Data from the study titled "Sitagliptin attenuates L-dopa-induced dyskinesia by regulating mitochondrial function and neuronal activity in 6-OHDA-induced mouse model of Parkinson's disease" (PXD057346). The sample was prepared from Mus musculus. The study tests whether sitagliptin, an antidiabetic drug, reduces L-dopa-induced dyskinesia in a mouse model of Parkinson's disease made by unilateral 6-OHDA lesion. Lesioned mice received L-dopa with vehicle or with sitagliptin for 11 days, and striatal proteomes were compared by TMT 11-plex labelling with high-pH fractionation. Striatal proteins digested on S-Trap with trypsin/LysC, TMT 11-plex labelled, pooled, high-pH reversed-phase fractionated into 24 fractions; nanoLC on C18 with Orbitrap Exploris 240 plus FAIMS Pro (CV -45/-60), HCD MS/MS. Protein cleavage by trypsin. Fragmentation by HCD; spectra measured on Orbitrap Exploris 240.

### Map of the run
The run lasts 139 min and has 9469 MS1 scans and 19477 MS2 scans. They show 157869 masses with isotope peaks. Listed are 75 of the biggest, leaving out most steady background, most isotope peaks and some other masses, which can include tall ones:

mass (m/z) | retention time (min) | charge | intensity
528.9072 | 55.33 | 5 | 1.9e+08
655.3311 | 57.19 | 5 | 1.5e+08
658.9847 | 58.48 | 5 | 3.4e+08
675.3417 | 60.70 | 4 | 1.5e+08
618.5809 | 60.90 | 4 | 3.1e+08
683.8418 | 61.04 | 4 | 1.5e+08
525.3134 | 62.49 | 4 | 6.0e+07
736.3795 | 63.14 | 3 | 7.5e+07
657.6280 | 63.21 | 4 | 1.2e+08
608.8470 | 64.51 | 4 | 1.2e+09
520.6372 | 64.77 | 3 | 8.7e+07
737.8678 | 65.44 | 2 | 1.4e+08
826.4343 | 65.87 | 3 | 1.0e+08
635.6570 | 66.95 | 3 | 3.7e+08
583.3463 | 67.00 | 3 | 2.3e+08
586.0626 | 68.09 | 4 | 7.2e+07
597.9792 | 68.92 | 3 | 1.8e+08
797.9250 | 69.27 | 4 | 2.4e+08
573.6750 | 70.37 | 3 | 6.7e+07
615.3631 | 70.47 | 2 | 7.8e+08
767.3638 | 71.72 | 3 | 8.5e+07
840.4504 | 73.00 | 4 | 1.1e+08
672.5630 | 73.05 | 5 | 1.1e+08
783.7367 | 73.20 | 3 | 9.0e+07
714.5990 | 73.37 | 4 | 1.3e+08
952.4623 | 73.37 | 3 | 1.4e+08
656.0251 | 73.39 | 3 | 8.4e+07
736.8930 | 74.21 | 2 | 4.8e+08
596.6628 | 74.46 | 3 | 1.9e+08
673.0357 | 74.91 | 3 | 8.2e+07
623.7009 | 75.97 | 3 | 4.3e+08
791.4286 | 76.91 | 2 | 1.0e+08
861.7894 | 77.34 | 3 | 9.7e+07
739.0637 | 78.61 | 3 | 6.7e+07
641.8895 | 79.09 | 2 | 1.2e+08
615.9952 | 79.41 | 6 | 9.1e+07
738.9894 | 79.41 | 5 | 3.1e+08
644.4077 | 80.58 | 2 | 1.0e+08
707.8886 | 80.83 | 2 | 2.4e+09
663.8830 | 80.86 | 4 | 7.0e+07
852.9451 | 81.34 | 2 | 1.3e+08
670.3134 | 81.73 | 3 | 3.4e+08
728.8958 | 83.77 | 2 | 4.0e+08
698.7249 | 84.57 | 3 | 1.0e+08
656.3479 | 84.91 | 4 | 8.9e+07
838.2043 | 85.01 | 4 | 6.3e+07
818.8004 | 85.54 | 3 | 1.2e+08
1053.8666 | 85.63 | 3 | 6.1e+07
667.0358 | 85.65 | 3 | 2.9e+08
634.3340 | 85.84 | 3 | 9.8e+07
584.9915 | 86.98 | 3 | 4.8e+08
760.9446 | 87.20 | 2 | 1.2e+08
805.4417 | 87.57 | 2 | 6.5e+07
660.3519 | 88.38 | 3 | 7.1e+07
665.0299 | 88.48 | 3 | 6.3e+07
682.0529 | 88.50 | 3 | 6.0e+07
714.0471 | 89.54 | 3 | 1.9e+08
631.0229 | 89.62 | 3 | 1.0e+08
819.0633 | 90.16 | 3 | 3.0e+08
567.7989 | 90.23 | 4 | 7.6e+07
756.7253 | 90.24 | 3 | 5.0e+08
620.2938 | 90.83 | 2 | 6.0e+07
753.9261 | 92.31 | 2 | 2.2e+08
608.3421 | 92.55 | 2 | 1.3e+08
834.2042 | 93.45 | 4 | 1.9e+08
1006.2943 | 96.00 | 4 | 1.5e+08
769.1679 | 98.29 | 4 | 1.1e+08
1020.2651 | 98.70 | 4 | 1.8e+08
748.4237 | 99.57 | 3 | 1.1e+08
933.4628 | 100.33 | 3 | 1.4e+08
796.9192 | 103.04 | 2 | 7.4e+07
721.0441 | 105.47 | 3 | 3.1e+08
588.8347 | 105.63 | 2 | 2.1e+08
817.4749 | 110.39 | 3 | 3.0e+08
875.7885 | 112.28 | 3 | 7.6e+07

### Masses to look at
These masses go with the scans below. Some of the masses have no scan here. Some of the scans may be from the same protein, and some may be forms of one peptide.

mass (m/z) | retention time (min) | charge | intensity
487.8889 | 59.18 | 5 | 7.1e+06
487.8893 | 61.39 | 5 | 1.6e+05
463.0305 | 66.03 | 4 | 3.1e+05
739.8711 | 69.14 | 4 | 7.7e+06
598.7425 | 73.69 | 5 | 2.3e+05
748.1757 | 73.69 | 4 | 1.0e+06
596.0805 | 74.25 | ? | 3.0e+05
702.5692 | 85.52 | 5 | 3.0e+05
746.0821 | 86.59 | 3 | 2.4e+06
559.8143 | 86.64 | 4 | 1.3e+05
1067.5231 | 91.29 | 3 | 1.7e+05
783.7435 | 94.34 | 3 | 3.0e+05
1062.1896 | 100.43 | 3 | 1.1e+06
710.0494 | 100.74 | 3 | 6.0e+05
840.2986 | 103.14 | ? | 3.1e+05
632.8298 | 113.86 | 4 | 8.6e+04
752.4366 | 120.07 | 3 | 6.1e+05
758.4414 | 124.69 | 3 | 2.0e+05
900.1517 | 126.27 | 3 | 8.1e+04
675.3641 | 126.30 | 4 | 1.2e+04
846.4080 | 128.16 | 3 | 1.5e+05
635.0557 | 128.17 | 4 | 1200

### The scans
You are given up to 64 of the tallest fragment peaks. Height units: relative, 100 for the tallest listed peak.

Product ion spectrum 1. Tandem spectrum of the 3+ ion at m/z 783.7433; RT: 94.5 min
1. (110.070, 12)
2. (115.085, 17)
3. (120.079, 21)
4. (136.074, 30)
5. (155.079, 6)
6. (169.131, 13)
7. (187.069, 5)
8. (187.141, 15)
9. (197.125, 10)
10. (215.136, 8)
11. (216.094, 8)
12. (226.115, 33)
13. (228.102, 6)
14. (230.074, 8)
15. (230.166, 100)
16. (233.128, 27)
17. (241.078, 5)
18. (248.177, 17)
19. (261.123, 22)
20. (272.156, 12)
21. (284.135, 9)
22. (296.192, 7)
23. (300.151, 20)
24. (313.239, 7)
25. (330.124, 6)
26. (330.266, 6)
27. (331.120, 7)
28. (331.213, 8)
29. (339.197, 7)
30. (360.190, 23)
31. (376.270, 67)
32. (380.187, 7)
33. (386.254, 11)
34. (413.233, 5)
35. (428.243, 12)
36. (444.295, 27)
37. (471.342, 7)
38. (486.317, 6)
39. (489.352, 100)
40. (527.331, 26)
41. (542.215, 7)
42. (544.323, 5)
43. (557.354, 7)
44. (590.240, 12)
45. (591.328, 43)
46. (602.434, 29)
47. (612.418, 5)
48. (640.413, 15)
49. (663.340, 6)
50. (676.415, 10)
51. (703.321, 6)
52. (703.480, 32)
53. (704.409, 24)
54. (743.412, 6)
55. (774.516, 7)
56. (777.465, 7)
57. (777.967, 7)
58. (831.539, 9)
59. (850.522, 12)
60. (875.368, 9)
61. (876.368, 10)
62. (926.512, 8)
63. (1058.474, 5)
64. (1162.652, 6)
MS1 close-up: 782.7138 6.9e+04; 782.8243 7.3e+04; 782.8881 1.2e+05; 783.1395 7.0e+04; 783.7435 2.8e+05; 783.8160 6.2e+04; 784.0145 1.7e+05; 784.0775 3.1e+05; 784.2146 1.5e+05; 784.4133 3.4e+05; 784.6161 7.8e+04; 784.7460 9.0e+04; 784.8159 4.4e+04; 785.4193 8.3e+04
Candidate: M[Oxidation]LVDDIGDVTITNDGATILK[TMT6plex]
Est. probability: 0.99
Fragment matches: {"489.35": "y2", "230.17": "tag ion", "376.27": "y1", "703.48": "y4", "602.43": "y3", "233.13": "a2", "360.19": "b3", "261.12": "b2", "590.24": "b5", "197.13": "b2-CH4SO", "876.37": "b8 M+1", "831.54": "y6", "875.37": "b8", "331.12": "internal TND", "296.19": "b3-CH4SO", "774.52": "y5", "471.34": "y2-H2O", "330.12": "internal VDD", "703.32": "b6"}

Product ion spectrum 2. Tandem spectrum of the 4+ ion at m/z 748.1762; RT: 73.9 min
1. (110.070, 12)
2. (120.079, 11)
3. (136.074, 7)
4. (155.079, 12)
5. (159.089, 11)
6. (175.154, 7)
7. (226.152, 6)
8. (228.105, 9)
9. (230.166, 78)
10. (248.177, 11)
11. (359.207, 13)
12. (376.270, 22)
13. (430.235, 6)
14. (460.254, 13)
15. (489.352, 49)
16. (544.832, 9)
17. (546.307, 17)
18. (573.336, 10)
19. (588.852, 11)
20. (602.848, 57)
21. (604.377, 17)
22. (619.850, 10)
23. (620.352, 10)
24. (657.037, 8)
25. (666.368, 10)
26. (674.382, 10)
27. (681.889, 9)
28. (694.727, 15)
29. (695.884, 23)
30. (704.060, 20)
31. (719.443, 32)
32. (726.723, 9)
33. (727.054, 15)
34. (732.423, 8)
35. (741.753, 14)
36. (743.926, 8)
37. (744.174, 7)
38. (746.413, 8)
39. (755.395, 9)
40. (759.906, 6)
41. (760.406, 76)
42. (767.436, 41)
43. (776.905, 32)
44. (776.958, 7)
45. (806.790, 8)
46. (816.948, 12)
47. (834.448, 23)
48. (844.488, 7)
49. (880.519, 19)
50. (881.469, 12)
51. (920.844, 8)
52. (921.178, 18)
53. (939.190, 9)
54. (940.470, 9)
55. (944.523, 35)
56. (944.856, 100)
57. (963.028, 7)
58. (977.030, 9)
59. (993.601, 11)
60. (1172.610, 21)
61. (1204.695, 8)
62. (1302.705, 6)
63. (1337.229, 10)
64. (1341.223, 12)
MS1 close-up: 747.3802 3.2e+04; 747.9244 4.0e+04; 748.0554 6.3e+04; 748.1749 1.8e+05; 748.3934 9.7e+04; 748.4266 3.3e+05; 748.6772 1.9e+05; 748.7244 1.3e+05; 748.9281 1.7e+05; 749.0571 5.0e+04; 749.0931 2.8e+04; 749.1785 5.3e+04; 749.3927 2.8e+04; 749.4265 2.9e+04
Candidate: [TMT6plex]-ETLTGK[TMT6plex]YGEDSK[TMT6plex]LIYDLK[TMT6plex]
Est. probability: 0.99
Fragment matches: {"230.17": "tag ion", "489.35": "y2", "767.44": "y4", "776.91": "b10²⁺", "719.44": "y8²⁺", "834.45": "b16³⁺", "376.27": "y1", "704.06": "b13³⁺", "880.52": "y5", "604.38": "y3", "741.75": "b14³⁺", "460.25": "b2", "359.21": "b1", "993.60": "y6", "573.34": "b3", "674.38": "b4", "666.37": "b12³⁺", "544.83": "b6²⁺", "743.93": "precursor-NH3⁴⁺", "744.17": "precursor-NH3⁴⁺ M+1", "776.96": "y9²⁺", "136.07": "Imm-Y"}

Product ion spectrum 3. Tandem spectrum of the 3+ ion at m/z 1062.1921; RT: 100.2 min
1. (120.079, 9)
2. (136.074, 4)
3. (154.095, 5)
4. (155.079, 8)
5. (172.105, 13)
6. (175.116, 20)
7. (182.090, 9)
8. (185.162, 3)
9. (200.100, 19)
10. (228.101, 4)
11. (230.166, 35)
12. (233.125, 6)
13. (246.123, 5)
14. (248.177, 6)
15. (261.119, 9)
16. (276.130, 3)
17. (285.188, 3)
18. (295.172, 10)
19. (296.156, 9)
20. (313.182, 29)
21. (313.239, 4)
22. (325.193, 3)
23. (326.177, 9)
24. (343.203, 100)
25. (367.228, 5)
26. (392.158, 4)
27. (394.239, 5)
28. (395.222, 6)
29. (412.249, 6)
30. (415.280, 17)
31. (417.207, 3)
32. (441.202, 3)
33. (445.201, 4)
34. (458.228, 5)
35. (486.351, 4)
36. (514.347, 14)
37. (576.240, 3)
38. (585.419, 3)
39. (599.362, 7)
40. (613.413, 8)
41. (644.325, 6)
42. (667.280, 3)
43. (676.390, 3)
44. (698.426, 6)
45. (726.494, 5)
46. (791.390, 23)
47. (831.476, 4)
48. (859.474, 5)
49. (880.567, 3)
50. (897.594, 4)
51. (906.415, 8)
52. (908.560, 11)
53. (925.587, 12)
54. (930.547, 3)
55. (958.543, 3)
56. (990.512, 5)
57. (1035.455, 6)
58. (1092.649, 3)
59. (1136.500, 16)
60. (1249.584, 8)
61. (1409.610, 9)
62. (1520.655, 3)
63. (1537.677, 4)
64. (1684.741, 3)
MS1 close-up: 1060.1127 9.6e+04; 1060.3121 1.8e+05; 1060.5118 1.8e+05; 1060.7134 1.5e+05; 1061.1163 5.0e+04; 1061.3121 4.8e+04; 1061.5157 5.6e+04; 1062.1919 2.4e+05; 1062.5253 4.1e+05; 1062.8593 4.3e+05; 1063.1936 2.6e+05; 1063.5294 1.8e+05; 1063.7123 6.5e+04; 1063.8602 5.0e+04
Candidate: QALVVGK[TMT6plex]PSPYMFQC[Carbamidomethyl]ITEDFSVDPAR
Est. probability: 0.99
Fragment matches: {"343.20": "y3", "230.17": "tag ion", "313.18": "b3", "791.39": "y7", "175.12": "y1", "200.10": "b2", "415.28": "internal GK[TMT6plex]", "1136.50": "y10", "514.35": "internal VGK[TMT6plex]", "172.11": "y3²⁺", "925.59": "b7", "908.56": "b7-NH3", "295.17": "b3-H2O", "182.09": "b2-H2O", "296.16": "b3-NH3", "120.08": "Imm-F", "326.18": "y3-NH3", "261.12": "internal PY", "1409.61": "y12", "906.42": "y8", "1249.58": "y11", "613.41": "internal VVGK[TMT6plex]", "599.36": "internal GK[TMT6plex]PS", "233.13": "internal PY-CO", "412.25": "b4", "644.33": "y6", "1035.46": "y9", "395.22": "b4-NH3", "394.24": "b4-H2O", "458.23": "y4", "897.59": "a7", "392.16": "internal PYM", "1537.68": "y13", "136.07": "Imm-Y", "445.20": "y8-NH3²⁺", "441.20": "y4-NH3", "325.19": "y3-H2O", "1684.74": "y14", "676.39": "b11-H2O²⁺", "285.19": "a3", "1092.65": "b9-NH3", "276.13": "internal FQ", "576.24": "internal PSPYM", "1520.66": "y13-NH3", "667.28": "internal PYMFQ"}

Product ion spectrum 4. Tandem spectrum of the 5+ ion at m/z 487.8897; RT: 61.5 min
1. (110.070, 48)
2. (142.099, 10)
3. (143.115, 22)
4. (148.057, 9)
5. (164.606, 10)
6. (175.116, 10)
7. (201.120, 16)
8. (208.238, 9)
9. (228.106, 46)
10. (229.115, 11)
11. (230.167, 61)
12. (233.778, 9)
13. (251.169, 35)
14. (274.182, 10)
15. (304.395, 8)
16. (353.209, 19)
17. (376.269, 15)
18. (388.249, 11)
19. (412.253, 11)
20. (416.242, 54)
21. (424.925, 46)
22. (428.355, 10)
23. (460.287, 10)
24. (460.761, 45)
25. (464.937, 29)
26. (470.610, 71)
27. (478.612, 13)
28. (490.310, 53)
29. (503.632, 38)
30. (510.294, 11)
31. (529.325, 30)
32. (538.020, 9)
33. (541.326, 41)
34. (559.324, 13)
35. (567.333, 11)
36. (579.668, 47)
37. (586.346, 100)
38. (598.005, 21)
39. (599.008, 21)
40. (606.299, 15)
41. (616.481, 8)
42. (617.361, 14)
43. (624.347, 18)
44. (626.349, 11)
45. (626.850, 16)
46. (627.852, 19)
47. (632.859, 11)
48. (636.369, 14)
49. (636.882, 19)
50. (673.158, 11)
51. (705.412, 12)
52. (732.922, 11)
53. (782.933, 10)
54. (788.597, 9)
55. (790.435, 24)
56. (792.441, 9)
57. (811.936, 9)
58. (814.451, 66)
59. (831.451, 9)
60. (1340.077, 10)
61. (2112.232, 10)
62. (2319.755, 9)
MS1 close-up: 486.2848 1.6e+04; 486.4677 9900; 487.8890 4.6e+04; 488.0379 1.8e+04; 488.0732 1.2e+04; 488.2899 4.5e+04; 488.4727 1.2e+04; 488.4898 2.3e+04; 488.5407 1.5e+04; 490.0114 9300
Candidate: [TMT6plex]-WIGLDLVHGK[TMT6plex]PRDNK[TMT6plex]
Est. probability: 0.99
Fragment matches: {"586.35": "b3", "470.61": "y8³⁺", "814.45": "b5", "230.17": "tag ion", "416.24": "b1", "490.31": "y2", "110.07": "Imm-H", "579.67": "y11³⁺", "424.93": "y7³⁺", "541.33": "y10³⁺", "503.63": "y9³⁺", "529.33": "b2", "636.88": "y7²⁺", "201.12": "internal LD-CO", "376.27": "y1", "617.36": "y12³⁺", "636.37": "y13³⁺", "705.41": "y8²⁺", "229.12": "internal LD", "388.25": "a1"}

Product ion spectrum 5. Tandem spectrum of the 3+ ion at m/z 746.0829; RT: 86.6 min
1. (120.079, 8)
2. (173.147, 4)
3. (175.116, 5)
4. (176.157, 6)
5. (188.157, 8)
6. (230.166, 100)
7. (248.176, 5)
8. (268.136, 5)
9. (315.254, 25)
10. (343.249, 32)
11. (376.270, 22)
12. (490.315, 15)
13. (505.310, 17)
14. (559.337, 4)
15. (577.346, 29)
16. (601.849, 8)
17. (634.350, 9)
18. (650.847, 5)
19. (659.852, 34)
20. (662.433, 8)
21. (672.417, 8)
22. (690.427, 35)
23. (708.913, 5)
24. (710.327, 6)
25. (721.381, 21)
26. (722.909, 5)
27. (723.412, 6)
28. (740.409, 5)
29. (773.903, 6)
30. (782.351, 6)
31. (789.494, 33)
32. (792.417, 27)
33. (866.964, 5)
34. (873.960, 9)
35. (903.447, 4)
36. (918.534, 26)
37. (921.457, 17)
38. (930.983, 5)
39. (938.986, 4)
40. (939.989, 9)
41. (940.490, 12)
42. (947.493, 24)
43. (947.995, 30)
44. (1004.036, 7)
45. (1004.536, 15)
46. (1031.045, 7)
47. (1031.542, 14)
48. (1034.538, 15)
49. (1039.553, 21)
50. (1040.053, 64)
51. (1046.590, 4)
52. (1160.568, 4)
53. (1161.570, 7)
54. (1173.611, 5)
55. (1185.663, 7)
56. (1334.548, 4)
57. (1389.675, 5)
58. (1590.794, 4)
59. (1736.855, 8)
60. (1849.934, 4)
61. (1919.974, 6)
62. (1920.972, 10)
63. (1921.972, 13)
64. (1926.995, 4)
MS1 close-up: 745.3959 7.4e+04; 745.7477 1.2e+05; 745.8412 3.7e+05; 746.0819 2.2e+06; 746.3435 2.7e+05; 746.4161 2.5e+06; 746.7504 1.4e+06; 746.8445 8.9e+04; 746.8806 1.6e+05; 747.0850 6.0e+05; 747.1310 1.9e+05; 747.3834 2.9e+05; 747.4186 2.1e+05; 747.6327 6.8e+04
Candidate: [TMT6plex]-IFSIVEQRLEASEEK[TMT6plex]
Est. probability: 0.99
Fragment matches: {"230.17": "tag ion", "690.43": "b4", "659.85": "y9²⁺", "789.49": "b5", "343.25": "b1", "948.00": "y14²⁺ M+1", "577.35": "b3", "792.42": "y5", "918.53": "b6", "315.25": "a1", "947.49": "y14²⁺", "376.27": "y1", "721.38": "y4", "921.46": "y6", "505.31": "y2", "1034.54": "y7", "490.32": "b2", "634.35": "y3", "873.96": "y13²⁺", "601.85": "b8²⁺", "662.43": "a4", "672.42": "b4-H2O", "120.08": "Imm-F", "1185.66": "b8-NH3", "723.41": "b10²⁺ M+1", "773.90": "y11²⁺", "722.91": "b10²⁺", "650.85": "y9-H2O²⁺", "930.98": "b14²⁺", "740.41": "precursor-NH3³⁺", "1173.61": "y8-NH3", "559.34": "b3-H2O", "903.45": "y6-H2O", "938.99": "y14-NH3²⁺", "1046.59": "b7"}

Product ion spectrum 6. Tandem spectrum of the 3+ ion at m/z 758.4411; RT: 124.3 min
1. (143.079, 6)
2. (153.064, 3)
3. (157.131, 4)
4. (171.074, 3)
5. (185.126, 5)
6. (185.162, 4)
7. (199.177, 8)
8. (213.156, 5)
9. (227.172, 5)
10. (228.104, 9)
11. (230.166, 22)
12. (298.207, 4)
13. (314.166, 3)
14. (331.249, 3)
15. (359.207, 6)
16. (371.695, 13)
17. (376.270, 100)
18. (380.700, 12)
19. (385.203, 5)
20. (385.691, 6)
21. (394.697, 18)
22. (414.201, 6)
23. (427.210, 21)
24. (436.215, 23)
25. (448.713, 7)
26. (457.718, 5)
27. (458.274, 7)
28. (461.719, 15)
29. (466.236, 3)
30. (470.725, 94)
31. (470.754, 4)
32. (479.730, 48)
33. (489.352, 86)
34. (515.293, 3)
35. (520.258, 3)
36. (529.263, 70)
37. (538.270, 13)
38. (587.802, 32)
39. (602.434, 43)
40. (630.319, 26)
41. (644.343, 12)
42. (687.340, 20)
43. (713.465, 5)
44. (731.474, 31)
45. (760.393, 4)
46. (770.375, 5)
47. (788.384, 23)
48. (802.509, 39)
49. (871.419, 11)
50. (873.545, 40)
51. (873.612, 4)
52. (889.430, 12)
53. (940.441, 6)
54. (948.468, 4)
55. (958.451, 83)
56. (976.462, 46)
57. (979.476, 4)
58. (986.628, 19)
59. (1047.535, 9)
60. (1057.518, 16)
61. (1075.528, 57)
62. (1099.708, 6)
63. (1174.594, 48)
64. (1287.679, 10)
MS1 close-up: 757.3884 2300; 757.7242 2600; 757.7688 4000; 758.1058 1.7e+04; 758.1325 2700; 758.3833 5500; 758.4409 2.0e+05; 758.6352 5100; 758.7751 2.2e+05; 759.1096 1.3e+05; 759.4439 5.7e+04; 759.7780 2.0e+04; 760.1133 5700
Candidate: [TMT6plex]-EVGDGTTSVVIIAAELLK[TMT6plex]
Est. probability: 0.99
Fragment matches: {"376.27": "y1", "489.35": "y2", "958.45": "b8-H2O", "1075.53": "b9", "1174.59": "b10", "976.46": "b8", "602.43": "y3", "873.55": "y6", "802.51": "y5", "731.47": "y4", "630.32": "b4", "788.38": "b6", "230.17": "tag ion", "687.34": "b5", "986.63": "y7", "1057.52": "b9-H2O", "889.43": "b7", "871.42": "b7-H2O", "1287.68": "b11", "1047.54": "a9", "199.18": "internal II-CO", "458.27": "b2", "143.08": "internal AA", "359.21": "b1", "1099.71": "y8", "713.47": "y4-H2O", "185.13": "internal IA", "227.17": "internal II", "385.20": "internal IAAE", "770.38": "b6-H2O", "213.16": "internal VI", "948.47": "a8", "298.21": "internal IIA", "185.16": "internal VI-CO", "760.39": "a6", "157.13": "internal IA-CO", "515.29": "b3", "314.17": "internal AEL"}

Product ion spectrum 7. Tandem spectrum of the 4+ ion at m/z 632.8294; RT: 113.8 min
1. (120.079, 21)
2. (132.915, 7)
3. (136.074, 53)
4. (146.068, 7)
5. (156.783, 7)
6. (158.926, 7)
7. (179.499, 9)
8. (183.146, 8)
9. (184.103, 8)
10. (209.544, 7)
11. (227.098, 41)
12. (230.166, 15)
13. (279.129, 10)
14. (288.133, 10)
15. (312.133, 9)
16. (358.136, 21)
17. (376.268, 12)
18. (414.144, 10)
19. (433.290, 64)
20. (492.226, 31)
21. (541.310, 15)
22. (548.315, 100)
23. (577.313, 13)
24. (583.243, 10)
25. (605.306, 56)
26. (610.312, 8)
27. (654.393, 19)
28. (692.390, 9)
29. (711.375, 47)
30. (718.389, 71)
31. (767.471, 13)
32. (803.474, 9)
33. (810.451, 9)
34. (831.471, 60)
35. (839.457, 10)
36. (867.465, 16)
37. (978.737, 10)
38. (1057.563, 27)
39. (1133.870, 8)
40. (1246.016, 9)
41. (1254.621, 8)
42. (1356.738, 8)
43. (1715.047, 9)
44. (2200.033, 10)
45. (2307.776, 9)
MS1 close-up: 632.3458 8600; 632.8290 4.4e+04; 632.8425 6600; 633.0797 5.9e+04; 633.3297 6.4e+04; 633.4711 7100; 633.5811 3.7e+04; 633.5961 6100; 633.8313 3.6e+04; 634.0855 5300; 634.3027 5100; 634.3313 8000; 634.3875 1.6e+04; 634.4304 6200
Candidate: [TMT6plex]-DM[Oxidation]IILPEMVGSMVGVYN[Deamidated]GK[TMT6plex]
Est. probability: 0.99
Fragment matches: {"548.32": "y3", "718.39": "b4", "433.29": "y2", "831.47": "b5", "605.31": "b3", "136.07": "Imm-Y", "711.38": "y4", "227.10": "internal PE", "492.23": "b2", "1057.56": "b7", "358.14": "internal PEM", "654.39": "b4-CH4SO", "867.47": "y6", "230.17": "tag ion", "541.31": "b3-CH4SO", "767.47": "b5-CH4SO", "577.31": "a3", "376.27": "y1", "288.13": "internal MVG", "803.47": "a5"}

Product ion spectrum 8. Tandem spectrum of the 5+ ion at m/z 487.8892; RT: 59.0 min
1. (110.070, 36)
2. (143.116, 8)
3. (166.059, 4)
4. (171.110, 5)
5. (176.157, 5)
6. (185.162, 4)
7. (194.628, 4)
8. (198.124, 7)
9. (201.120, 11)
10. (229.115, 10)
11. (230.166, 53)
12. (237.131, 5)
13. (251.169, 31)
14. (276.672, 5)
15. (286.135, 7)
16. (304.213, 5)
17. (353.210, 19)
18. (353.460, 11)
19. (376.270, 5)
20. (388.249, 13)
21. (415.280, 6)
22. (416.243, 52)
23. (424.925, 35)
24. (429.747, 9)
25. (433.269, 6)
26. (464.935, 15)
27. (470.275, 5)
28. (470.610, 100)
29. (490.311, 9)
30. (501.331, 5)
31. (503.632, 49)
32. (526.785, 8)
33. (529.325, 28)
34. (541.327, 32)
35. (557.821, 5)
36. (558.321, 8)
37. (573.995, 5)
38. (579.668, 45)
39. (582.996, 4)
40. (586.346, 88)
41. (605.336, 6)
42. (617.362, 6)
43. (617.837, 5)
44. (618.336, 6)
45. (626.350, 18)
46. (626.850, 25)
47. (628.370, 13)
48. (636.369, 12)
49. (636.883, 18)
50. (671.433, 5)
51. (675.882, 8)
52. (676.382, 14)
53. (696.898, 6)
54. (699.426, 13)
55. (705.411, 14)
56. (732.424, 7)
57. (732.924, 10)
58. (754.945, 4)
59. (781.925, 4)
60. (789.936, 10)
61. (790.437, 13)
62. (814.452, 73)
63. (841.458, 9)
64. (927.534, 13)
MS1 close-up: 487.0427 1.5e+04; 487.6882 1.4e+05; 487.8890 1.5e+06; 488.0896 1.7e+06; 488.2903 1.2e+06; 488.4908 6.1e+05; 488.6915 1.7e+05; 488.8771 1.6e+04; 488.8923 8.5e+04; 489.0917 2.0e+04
Same precursor as scan 4, but 3 min earlier. The peaks in common include that scan's y7³⁺, y8²⁺, y8³⁺, y9³⁺, y10³⁺, y11³⁺, y12³⁺ and y13³⁺.
Candidate: [TMT6plex]-WIGLDLVHGK[TMT6plex]PRDNK[TMT6plex]
Est. probability: 0.99
Fragment matches: {"470.61": "y8³⁺", "586.35": "b3", "814.45": "b5", "230.17": "tag ion", "416.24": "b1", "503.63": "y9³⁺", "579.67": "y11³⁺", "110.07": "Imm-H", "424.93": "y7³⁺", "541.33": "y10³⁺", "529.33": "b2", "636.88": "y7²⁺", "705.41": "y8²⁺", "927.53": "b6", "628.37": "y7-NH3²⁺", "388.25": "a1", "699.43": "b4", "636.37": "y13³⁺", "201.12": "internal LD-CO", "229.12": "internal LD", "490.31": "y2", "429.75": "y5²⁺", "841.46": "y5-NH3", "143.12": "internal IG-CO", "286.14": "internal GLD", "605.34": "y3", "617.36": "y12³⁺", "696.90": "y8-NH3²⁺", "415.28": "internal GK[TMT6plex]", "171.11": "internal IG", "501.33": "a2", "237.13": "internal VH", "376.27": "y1", "671.43": "a4", "754.95": "y9²⁺"}

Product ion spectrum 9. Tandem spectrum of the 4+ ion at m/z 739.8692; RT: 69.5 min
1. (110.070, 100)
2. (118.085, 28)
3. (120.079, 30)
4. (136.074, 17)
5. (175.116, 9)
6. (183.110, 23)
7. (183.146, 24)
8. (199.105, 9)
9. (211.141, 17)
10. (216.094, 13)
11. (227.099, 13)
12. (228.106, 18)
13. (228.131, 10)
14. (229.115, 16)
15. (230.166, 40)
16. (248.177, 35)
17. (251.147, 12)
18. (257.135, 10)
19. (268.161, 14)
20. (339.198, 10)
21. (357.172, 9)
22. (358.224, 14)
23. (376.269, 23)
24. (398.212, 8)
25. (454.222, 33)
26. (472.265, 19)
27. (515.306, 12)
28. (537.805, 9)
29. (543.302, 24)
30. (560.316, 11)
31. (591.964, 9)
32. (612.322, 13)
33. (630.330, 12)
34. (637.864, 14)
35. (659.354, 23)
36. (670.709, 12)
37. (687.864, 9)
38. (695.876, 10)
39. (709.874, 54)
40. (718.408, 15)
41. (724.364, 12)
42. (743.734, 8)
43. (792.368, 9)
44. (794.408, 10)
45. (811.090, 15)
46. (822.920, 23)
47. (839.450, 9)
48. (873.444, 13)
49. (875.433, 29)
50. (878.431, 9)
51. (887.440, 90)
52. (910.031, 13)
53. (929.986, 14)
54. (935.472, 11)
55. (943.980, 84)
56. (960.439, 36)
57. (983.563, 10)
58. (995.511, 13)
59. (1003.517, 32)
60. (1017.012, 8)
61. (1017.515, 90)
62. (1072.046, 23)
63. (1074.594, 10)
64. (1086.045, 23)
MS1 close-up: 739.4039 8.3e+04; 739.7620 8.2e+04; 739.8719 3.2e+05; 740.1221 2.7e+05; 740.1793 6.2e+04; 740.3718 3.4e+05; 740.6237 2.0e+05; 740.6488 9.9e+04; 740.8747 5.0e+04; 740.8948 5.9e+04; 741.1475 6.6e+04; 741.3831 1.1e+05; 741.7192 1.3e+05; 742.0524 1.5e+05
Candidate: [TMT6plex]-QGGASQSDK[TMT6plex]TPEELFHPLGADSQV
Est. probability: 0.99
Fragment matches: {"110.07": "Imm-H", "1017.52": "b15²⁺", "887.44": "b13²⁺", "943.98": "b14²⁺", "709.87": "b10²⁺", "230.17": "tag ion", "960.44": "b8", "454.22": "internal PLGAD", "120.08": "Imm-F", "875.43": "b21³⁺", "118.09": "y1", "183.15": "internal PL-CO", "543.30": "b4", "822.92": "b12²⁺", "659.35": "b9²⁺", "1086.05": "b16²⁺", "472.27": "b3", "211.14": "internal PL", "229.12": "y2-NH3", "268.16": "internal PLG", "358.22": "b1", "612.32": "b5-H2O", "216.09": "internal SQ", "227.10": "internal PE", "630.33": "b5", "515.31": "a4", "724.36": "b16³⁺", "935.47": "b14-NH3²⁺", "560.32": "internal SDK[TMT6plex]", "339.20": "internal PLGA", "228.13": "y2-H2O", "794.41": "b18³⁺", "357.17": "internal LGAD", "878.43": "b13-H2O²⁺", "199.11": "internal TP", "398.21": "b2-NH3"}

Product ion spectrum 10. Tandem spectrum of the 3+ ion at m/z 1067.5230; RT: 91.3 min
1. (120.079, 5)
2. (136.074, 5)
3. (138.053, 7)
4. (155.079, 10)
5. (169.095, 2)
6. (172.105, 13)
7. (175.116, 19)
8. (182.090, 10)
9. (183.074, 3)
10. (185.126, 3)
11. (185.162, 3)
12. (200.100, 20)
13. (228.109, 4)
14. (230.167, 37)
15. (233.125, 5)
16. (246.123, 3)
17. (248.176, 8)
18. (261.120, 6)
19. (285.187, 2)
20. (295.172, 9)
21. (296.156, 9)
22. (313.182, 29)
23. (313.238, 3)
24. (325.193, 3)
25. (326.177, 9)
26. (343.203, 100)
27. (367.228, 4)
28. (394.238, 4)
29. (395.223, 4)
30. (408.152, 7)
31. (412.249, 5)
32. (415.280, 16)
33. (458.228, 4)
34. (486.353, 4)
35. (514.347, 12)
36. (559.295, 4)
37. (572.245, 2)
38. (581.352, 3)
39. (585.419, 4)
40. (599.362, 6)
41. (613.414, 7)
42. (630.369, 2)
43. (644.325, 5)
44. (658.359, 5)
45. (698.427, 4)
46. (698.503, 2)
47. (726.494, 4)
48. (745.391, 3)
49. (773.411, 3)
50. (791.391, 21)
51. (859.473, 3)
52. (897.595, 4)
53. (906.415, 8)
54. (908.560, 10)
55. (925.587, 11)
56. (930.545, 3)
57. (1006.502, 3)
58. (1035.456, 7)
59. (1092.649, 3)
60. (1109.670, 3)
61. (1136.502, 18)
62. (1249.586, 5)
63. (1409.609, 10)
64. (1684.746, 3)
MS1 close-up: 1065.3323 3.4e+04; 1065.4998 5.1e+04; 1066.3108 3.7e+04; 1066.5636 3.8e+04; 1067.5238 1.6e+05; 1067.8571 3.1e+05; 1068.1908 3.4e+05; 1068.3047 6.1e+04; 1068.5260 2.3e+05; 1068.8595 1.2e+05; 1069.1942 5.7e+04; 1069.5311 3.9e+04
Compared with scan 3, the neutral mass is about 15.99 Da heavier. Shared peaks include scan 3's y6, y7, y8, y9, y10, y11, y12 and y14.
Candidate: QALVVGK[TMT6plex]PSPYM[Oxidation]FQC[Carbamidomethyl]ITEDFSVDPAR
Est. probability: 0.98
Fragment matches: {"343.20": "y3", "230.17": "tag ion", "313.18": "b3", "791.39": "y7", "200.10": "b2", "175.12": "y1", "1136.50": "y10", "415.28": "internal GK[TMT6plex]", "172.11": "y3²⁺", "514.35": "internal VGK[TMT6plex]", "925.59": "b7", "1409.61": "y12", "908.56": "b7-NH3", "182.09": "b2-H2O", "296.16": "b3-NH3", "295.17": "b3-H2O", "326.18": "y3-NH3", "906.42": "y8", "613.41": "internal VVGK[TMT6plex]", "408.15": "internal PYM[Oxidation]", "1035.46": "y9", "599.36": "internal GK[TMT6plex]PS", "261.12": "internal PY", "1249.59": "y11", "233.13": "internal PY-CO", "136.07": "Imm-Y", "412.25": "b4", "644.33": "y6", "120.08": "Imm-F", "394.24": "b4-H2O", "395.22": "b4-NH3", "897.60": "a7", "458.23": "y4", "325.19": "y3-H2O", "1684.75": "y14", "183.07": "b2-NH3", "1109.67": "b9", "1092.65": "b9-NH3", "185.13": "internal AL", "285.19": "a3", "169.10": "internal PA"}

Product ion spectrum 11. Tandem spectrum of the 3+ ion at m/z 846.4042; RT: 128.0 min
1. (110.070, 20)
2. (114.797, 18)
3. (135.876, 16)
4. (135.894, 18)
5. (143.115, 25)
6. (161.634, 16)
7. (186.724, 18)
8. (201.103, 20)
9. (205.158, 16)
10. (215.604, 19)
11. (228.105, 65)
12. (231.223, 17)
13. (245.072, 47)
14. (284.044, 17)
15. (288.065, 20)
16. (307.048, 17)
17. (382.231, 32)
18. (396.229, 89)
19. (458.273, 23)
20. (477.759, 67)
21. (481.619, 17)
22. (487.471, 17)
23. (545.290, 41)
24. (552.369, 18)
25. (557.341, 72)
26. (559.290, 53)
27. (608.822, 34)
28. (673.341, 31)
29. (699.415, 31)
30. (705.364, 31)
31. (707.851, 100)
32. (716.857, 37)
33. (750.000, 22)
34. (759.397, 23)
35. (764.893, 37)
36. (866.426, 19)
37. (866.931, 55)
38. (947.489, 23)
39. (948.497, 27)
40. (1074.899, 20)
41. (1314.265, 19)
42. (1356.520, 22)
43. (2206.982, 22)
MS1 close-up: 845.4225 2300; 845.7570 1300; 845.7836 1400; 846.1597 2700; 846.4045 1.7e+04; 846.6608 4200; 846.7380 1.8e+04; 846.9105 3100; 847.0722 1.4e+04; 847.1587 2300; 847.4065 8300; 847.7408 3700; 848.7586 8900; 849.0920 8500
Candidate: [TMT6plex]-DLVPHYYVESIADLMEGLED
Est. probability: 0.90
Fragment matches: {"707.85": "b10-H2O²⁺", "396.23": "b5²⁺", "557.34": "b3", "477.76": "b6²⁺", "559.29": "b7²⁺", "245.07": "y2-H2O", "716.86": "b10²⁺", "608.82": "b8²⁺", "673.34": "b9²⁺", "458.27": "b2", "110.07": "Imm-H", "866.43": "b13²⁺"}

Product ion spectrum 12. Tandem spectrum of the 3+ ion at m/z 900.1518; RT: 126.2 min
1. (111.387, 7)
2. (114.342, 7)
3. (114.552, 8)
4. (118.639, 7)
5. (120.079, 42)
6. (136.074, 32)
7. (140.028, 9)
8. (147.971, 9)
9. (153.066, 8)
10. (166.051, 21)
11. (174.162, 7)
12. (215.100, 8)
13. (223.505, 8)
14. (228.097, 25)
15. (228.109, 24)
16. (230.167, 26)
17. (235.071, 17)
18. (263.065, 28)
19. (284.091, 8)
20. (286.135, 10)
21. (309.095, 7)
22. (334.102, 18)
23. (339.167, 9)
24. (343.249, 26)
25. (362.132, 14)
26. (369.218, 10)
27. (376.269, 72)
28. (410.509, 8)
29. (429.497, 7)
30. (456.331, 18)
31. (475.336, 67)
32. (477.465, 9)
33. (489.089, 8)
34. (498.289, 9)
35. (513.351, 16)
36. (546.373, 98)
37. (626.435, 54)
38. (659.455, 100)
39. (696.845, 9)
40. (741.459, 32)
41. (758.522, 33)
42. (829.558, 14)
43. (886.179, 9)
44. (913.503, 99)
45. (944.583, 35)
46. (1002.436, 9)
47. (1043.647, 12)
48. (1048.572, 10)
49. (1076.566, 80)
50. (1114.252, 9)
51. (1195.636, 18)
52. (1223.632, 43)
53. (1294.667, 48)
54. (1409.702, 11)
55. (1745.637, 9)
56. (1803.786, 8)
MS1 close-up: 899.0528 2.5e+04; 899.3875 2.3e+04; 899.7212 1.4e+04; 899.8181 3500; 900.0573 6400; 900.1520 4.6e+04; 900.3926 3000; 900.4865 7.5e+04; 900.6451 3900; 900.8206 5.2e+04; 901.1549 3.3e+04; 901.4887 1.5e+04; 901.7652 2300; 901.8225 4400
Candidate: [TMT6plex]-IIGIN[Deamidated]GDYFAN[Deamidated]M[Oxidation]VVDAVLAVK[TMT6plex]
Est. probability: 0.95
Lower-ranked matches: [TMT6plex]-IIGIN[Deamidated]GDYFANM[Oxidation]VVDAVLAVK[TMT6plex] with an M+1 precursor (0.05)
The 1 Da shift has two readings: isotope or deamidation.
Fragment matches (top candidate): {"659.46": "y4", "913.50": "b7", "546.37": "y3", "1076.57": "b8", "376.27": "y1", "475.34": "y2", "626.44": "b4", "1294.67": "b10", "1223.63": "b9", "120.08": "Imm-F", "944.58": "y7", "758.52": "y5", "136.07": "Imm-Y", "741.46": "b5", "263.07": "internal N[Deamidated]M[Oxidation]", "343.25": "b1", "230.17": "tag ion", "334.10": "internal AN[Deamidated]M[Oxidation]", "456.33": "b2", "1195.64": "a9", "235.07": "internal N[Deamidated]M[Oxidation]-CO", "513.35": "b3", "829.56": "y6", "362.13": "internal N[Deamidated]M[Oxidation]V", "1043.65": "y8", "1409.70": "b11", "286.14": "internal GIN[Deamidated]", "1048.57": "a8", "215.10": "internal VD"}

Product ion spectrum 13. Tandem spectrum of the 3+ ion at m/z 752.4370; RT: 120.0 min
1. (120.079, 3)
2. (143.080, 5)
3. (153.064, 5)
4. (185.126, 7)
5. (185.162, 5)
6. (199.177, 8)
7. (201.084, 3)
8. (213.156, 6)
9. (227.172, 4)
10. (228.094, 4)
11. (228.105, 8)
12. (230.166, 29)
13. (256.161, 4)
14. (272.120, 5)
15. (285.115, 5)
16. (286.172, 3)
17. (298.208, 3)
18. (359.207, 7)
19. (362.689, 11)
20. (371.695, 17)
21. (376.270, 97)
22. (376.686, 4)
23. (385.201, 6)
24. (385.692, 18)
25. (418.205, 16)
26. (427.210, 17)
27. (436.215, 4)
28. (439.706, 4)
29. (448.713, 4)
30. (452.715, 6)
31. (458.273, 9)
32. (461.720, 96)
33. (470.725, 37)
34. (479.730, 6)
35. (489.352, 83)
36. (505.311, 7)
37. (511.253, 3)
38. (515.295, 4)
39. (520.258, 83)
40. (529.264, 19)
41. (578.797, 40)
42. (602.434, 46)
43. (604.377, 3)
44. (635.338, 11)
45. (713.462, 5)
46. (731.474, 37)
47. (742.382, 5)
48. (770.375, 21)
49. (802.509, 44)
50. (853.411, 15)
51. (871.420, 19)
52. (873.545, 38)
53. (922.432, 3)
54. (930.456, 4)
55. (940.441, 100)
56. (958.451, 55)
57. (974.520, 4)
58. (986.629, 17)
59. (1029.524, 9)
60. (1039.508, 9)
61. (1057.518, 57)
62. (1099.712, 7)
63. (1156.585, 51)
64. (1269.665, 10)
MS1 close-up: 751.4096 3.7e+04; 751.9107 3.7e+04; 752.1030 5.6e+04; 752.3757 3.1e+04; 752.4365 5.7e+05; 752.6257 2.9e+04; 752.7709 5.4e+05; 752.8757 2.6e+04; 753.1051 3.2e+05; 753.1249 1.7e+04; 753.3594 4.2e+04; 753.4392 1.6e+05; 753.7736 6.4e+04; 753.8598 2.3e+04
Against scan 6, the neutral mass is about 18.01 Da lighter. Shared peaks include scan 6's y1, y2, y3, y4, y5, y6, y7 and y8. Moved by the same mass: that scan's b6 to 770.38, b7 to 871.42, b8 to 958.45, b9 to 1057.52, b10 to 1156.59.
Candidate: [TMT6plex]-EVGDGT[Dehydrated]TSVVIIAAELLK[TMT6plex]
Est. probability: 0.55
Lower-ranked matches: [TMT6plex]-EVGD[Dehydrated]GTTSVVIIAAELLK[TMT6plex] (0.30)
Same sequence; the site is what is uncertain.
Fragment matches (top candidate): {"940.44": "b8-H2O", "376.27": "y1", "489.35": "y2", "1057.52": "b9", "958.45": "b8", "1156.59": "b10", "602.43": "y3", "802.51": "y5", "873.55": "y6", "731.47": "y4", "230.17": "tag ion", "770.38": "b6", "871.42": "b7", "986.63": "y7", "853.41": "b7-H2O", "1269.67": "b11", "458.27": "b2", "1039.51": "b9-H2O", "1029.52": "a9", "199.18": "internal II-CO", "185.13": "internal IA", "1099.71": "y8", "359.21": "b1", "385.20": "internal IAAE", "213.16": "internal VI", "272.12": "internal VGD", "742.38": "a6", "713.46": "y4-H2O", "185.16": "internal VI-CO", "143.08": "internal AA", "256.16": "internal IAA", "227.17": "internal II", "515.30": "b3", "930.46": "a8", "201.08": "internal AE", "298.21": "internal IIA", "286.17": "internal SVV"}

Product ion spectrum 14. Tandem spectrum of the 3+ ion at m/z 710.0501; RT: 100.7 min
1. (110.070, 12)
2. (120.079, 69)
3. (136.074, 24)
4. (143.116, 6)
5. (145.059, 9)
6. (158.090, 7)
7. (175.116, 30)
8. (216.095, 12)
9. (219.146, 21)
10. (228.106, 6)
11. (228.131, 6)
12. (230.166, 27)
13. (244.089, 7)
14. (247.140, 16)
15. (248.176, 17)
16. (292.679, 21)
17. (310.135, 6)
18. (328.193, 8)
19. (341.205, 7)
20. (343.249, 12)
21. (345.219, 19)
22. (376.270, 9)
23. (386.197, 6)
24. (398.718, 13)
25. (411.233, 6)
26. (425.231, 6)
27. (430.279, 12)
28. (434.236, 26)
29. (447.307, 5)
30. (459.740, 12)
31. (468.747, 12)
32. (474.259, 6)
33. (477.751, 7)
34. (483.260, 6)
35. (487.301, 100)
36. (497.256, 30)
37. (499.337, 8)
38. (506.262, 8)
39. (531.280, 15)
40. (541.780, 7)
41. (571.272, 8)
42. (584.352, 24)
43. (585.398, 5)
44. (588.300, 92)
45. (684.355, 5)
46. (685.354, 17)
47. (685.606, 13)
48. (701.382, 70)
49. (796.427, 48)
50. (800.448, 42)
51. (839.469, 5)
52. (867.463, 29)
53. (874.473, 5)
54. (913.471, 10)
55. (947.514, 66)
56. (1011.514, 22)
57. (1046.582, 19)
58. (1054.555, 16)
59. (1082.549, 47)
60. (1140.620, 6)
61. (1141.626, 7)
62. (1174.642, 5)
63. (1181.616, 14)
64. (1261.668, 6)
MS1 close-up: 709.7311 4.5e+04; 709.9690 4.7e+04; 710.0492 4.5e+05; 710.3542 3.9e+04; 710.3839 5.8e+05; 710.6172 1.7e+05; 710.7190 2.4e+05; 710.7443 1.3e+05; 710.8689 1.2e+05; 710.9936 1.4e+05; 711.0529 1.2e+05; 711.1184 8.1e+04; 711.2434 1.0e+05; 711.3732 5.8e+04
Candidate: [TMT6plex]-LSGPPDASGAVFVLGGEGLR
Est. probability: 0.99
Fragment matches: {"487.30": "b3", "588.30": "y6", "701.38": "y7", "120.08": "Imm-F", "947.51": "y9", "796.43": "b6", "1082.55": "b10", "800.45": "y8", "175.12": "y1", "867.46": "b7", "230.17": "tag ion", "584.35": "b4", "1011.51": "b9", "219.15": "internal VF-CO", "345.22": "y3", "1046.58": "y10", "247.14": "internal VF", "1054.56": "a10", "531.28": "y5", "1181.62": "b11", "430.28": "b2", "216.10": "internal ASG", "343.25": "b1", "145.06": "internal SG", "571.27": "y6-NH3", "328.19": "y3-NH3", "244.09": "internal GGE", "158.09": "y1-NH3", "474.26": "y4", "228.13": "internal GAV", "310.14": "internal PPD", "1261.67": "y13", "839.47": "a7", "684.36": "y7-NH3", "1174.64": "y12"}

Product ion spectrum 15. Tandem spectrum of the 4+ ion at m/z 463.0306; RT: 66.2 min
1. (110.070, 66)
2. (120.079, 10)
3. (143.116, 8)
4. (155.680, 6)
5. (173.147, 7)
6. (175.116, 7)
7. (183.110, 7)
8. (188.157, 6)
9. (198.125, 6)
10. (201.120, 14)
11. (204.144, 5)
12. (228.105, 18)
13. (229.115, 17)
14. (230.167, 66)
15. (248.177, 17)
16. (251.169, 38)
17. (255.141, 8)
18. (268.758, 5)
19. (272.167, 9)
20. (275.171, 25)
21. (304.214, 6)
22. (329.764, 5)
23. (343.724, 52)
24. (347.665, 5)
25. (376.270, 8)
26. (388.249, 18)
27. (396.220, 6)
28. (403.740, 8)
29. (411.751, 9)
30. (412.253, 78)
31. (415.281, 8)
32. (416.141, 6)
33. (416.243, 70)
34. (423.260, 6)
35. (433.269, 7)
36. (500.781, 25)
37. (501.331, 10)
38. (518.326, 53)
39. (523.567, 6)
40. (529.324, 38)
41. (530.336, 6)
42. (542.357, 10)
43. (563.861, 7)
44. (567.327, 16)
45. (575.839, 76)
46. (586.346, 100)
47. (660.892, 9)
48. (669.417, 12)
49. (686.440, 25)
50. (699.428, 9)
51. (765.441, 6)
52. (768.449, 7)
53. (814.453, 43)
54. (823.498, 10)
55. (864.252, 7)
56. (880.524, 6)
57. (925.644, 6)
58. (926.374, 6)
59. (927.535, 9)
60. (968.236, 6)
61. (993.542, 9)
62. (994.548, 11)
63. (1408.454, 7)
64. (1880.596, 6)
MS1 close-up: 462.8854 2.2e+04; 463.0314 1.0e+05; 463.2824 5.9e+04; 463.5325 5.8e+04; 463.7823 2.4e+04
Relative to scan 8, this peptide measures about 586.32 Da lighter. Recurring here: that scan's b1, b2, b3, b4, b5 and b6. Moved by the same mass, divided by the ion's charge: scan 8's y7²⁺ to 343.72 (y4²⁺ here), y8²⁺ to 412.25 (y5²⁺ here), y8³⁺ to 275.17 (y5³⁺ here).
Candidate: [TMT6plex]-WIGLDLVHGK[TMT6plex]PR
Est. probability: 0.99
Fragment matches: {"586.35": "b3", "412.25": "y5²⁺", "575.84": "y8²⁺", "416.24": "b1", "230.17": "tag ion", "110.07": "Imm-H", "518.33": "y7²⁺", "343.72": "y4²⁺", "814.45": "b5", "529.32": "b2", "686.44": "y4", "275.17": "y5³⁺", "388.25": "a1", "229.12": "internal LD", "567.33": "y8-NH3²⁺", "201.12": "internal LD-CO", "669.42": "y4-NH3", "823.50": "y5", "501.33": "a2", "699.43": "b4", "272.17": "y2", "927.54": "b6", "660.89": "y10²⁺", "255.14": "y2-NH3", "415.28": "internal GK[TMT6plex]", "403.74": "y5-NH3²⁺", "175.12": "y1"}

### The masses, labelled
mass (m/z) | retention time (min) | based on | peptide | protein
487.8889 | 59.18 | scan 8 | [TMT6plex]-WIGLDLVHGK[TMT6plex]PRDNK[TMT6plex] | Tcp1
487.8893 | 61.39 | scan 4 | [TMT6plex]-WIGLDLVHGK[TMT6plex]PRDNK[TMT6plex] | Tcp1
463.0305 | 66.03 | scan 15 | [TMT6plex]-WIGLDLVHGK[TMT6plex]PR | Tcp1
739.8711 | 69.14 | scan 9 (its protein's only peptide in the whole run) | [TMT6plex]-QGGASQSDK[TMT6plex]TPEELFHPLGADSQV | Slc2a1 (rests on one peptide)
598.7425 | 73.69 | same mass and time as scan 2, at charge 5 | [TMT6plex]-ETLTGK[TMT6plex]YGEDSK[TMT6plex]LIYDLK[TMT6plex] | Hars1
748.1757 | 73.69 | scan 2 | [TMT6plex]-ETLTGK[TMT6plex]YGEDSK[TMT6plex]LIYDLK[TMT6plex] | Hars1
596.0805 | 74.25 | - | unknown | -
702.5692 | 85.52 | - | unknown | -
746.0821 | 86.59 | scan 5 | [TMT6plex]-IFSIVEQRLEASEEK[TMT6plex] | Hars1
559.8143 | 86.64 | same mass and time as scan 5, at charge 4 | [TMT6plex]-IFSIVEQRLEASEEK[TMT6plex] | Hars1
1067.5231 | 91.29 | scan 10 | QALVVGK[TMT6plex]PSPYM[Oxidation]FQC[Carbamidomethyl]ITEDFSVDPAR | Pdxp
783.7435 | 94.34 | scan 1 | M[Oxidation]LVDDIGDVTITNDGATILK[TMT6plex] | Tcp1
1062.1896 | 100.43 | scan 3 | QALVVGK[TMT6plex]PSPYMFQC[Carbamidomethyl]ITEDFSVDPAR | Pdxp
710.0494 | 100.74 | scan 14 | [TMT6plex]-LSGPPDASGAVFVLGGEGLR | Pdxp
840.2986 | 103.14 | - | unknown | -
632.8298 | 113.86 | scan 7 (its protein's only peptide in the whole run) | [TMT6plex]-DM[Oxidation]IILPEMVGSMVGVYN[Deamidated]GK[TMT6plex] | Rps15 (rests on one peptide)
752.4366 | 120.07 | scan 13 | [TMT6plex]-EVGDGT[Dehydrated]TSVVIIAAELLK[TMT6plex] (site uncertain) | Tcp1
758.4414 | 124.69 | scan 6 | [TMT6plex]-EVGDGTTSVVIIAAELLK[TMT6plex] | Tcp1
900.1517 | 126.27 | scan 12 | [TMT6plex]-IIGIN[Deamidated]GDYFAN[Deamidated]M[Oxidation]VVDAVLAVK[TMT6plex] | Tcp1
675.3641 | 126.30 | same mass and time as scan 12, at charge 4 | [TMT6plex]-IIGIN[Deamidated]GDYFAN[Deamidated]M[Oxidation]VVDAVLAVK[TMT6plex] | Tcp1
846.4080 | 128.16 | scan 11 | [TMT6plex]-DLVPHYYVESIADLMEGLED | Pdxp
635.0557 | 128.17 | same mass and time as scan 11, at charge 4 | [TMT6plex]-DLVPHYYVESIADLMEGLED | Pdxp

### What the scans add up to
- Scans 1, 4, 6, 8, 12, 13 and 15: 5 peptides of T-complex protein 1 subunit alpha (Tcp1, P11983). These scans cover residues 44-63, 85-102, 160-180 and 485-499 of its 556 residues.
- Scans 2 and 5: 2 peptides of Histidine--tRNA ligase, cytoplasmic (Hars1, Q61035). These scans cover residues 101-118 and 389-403 of its 509 residues.
- Scans 3, 10, 11 and 14: 3 peptides of Chronophin (Pdxp, P60487). These scans cover residues 100-119, 203-228 and 273-292 of its 292 residues.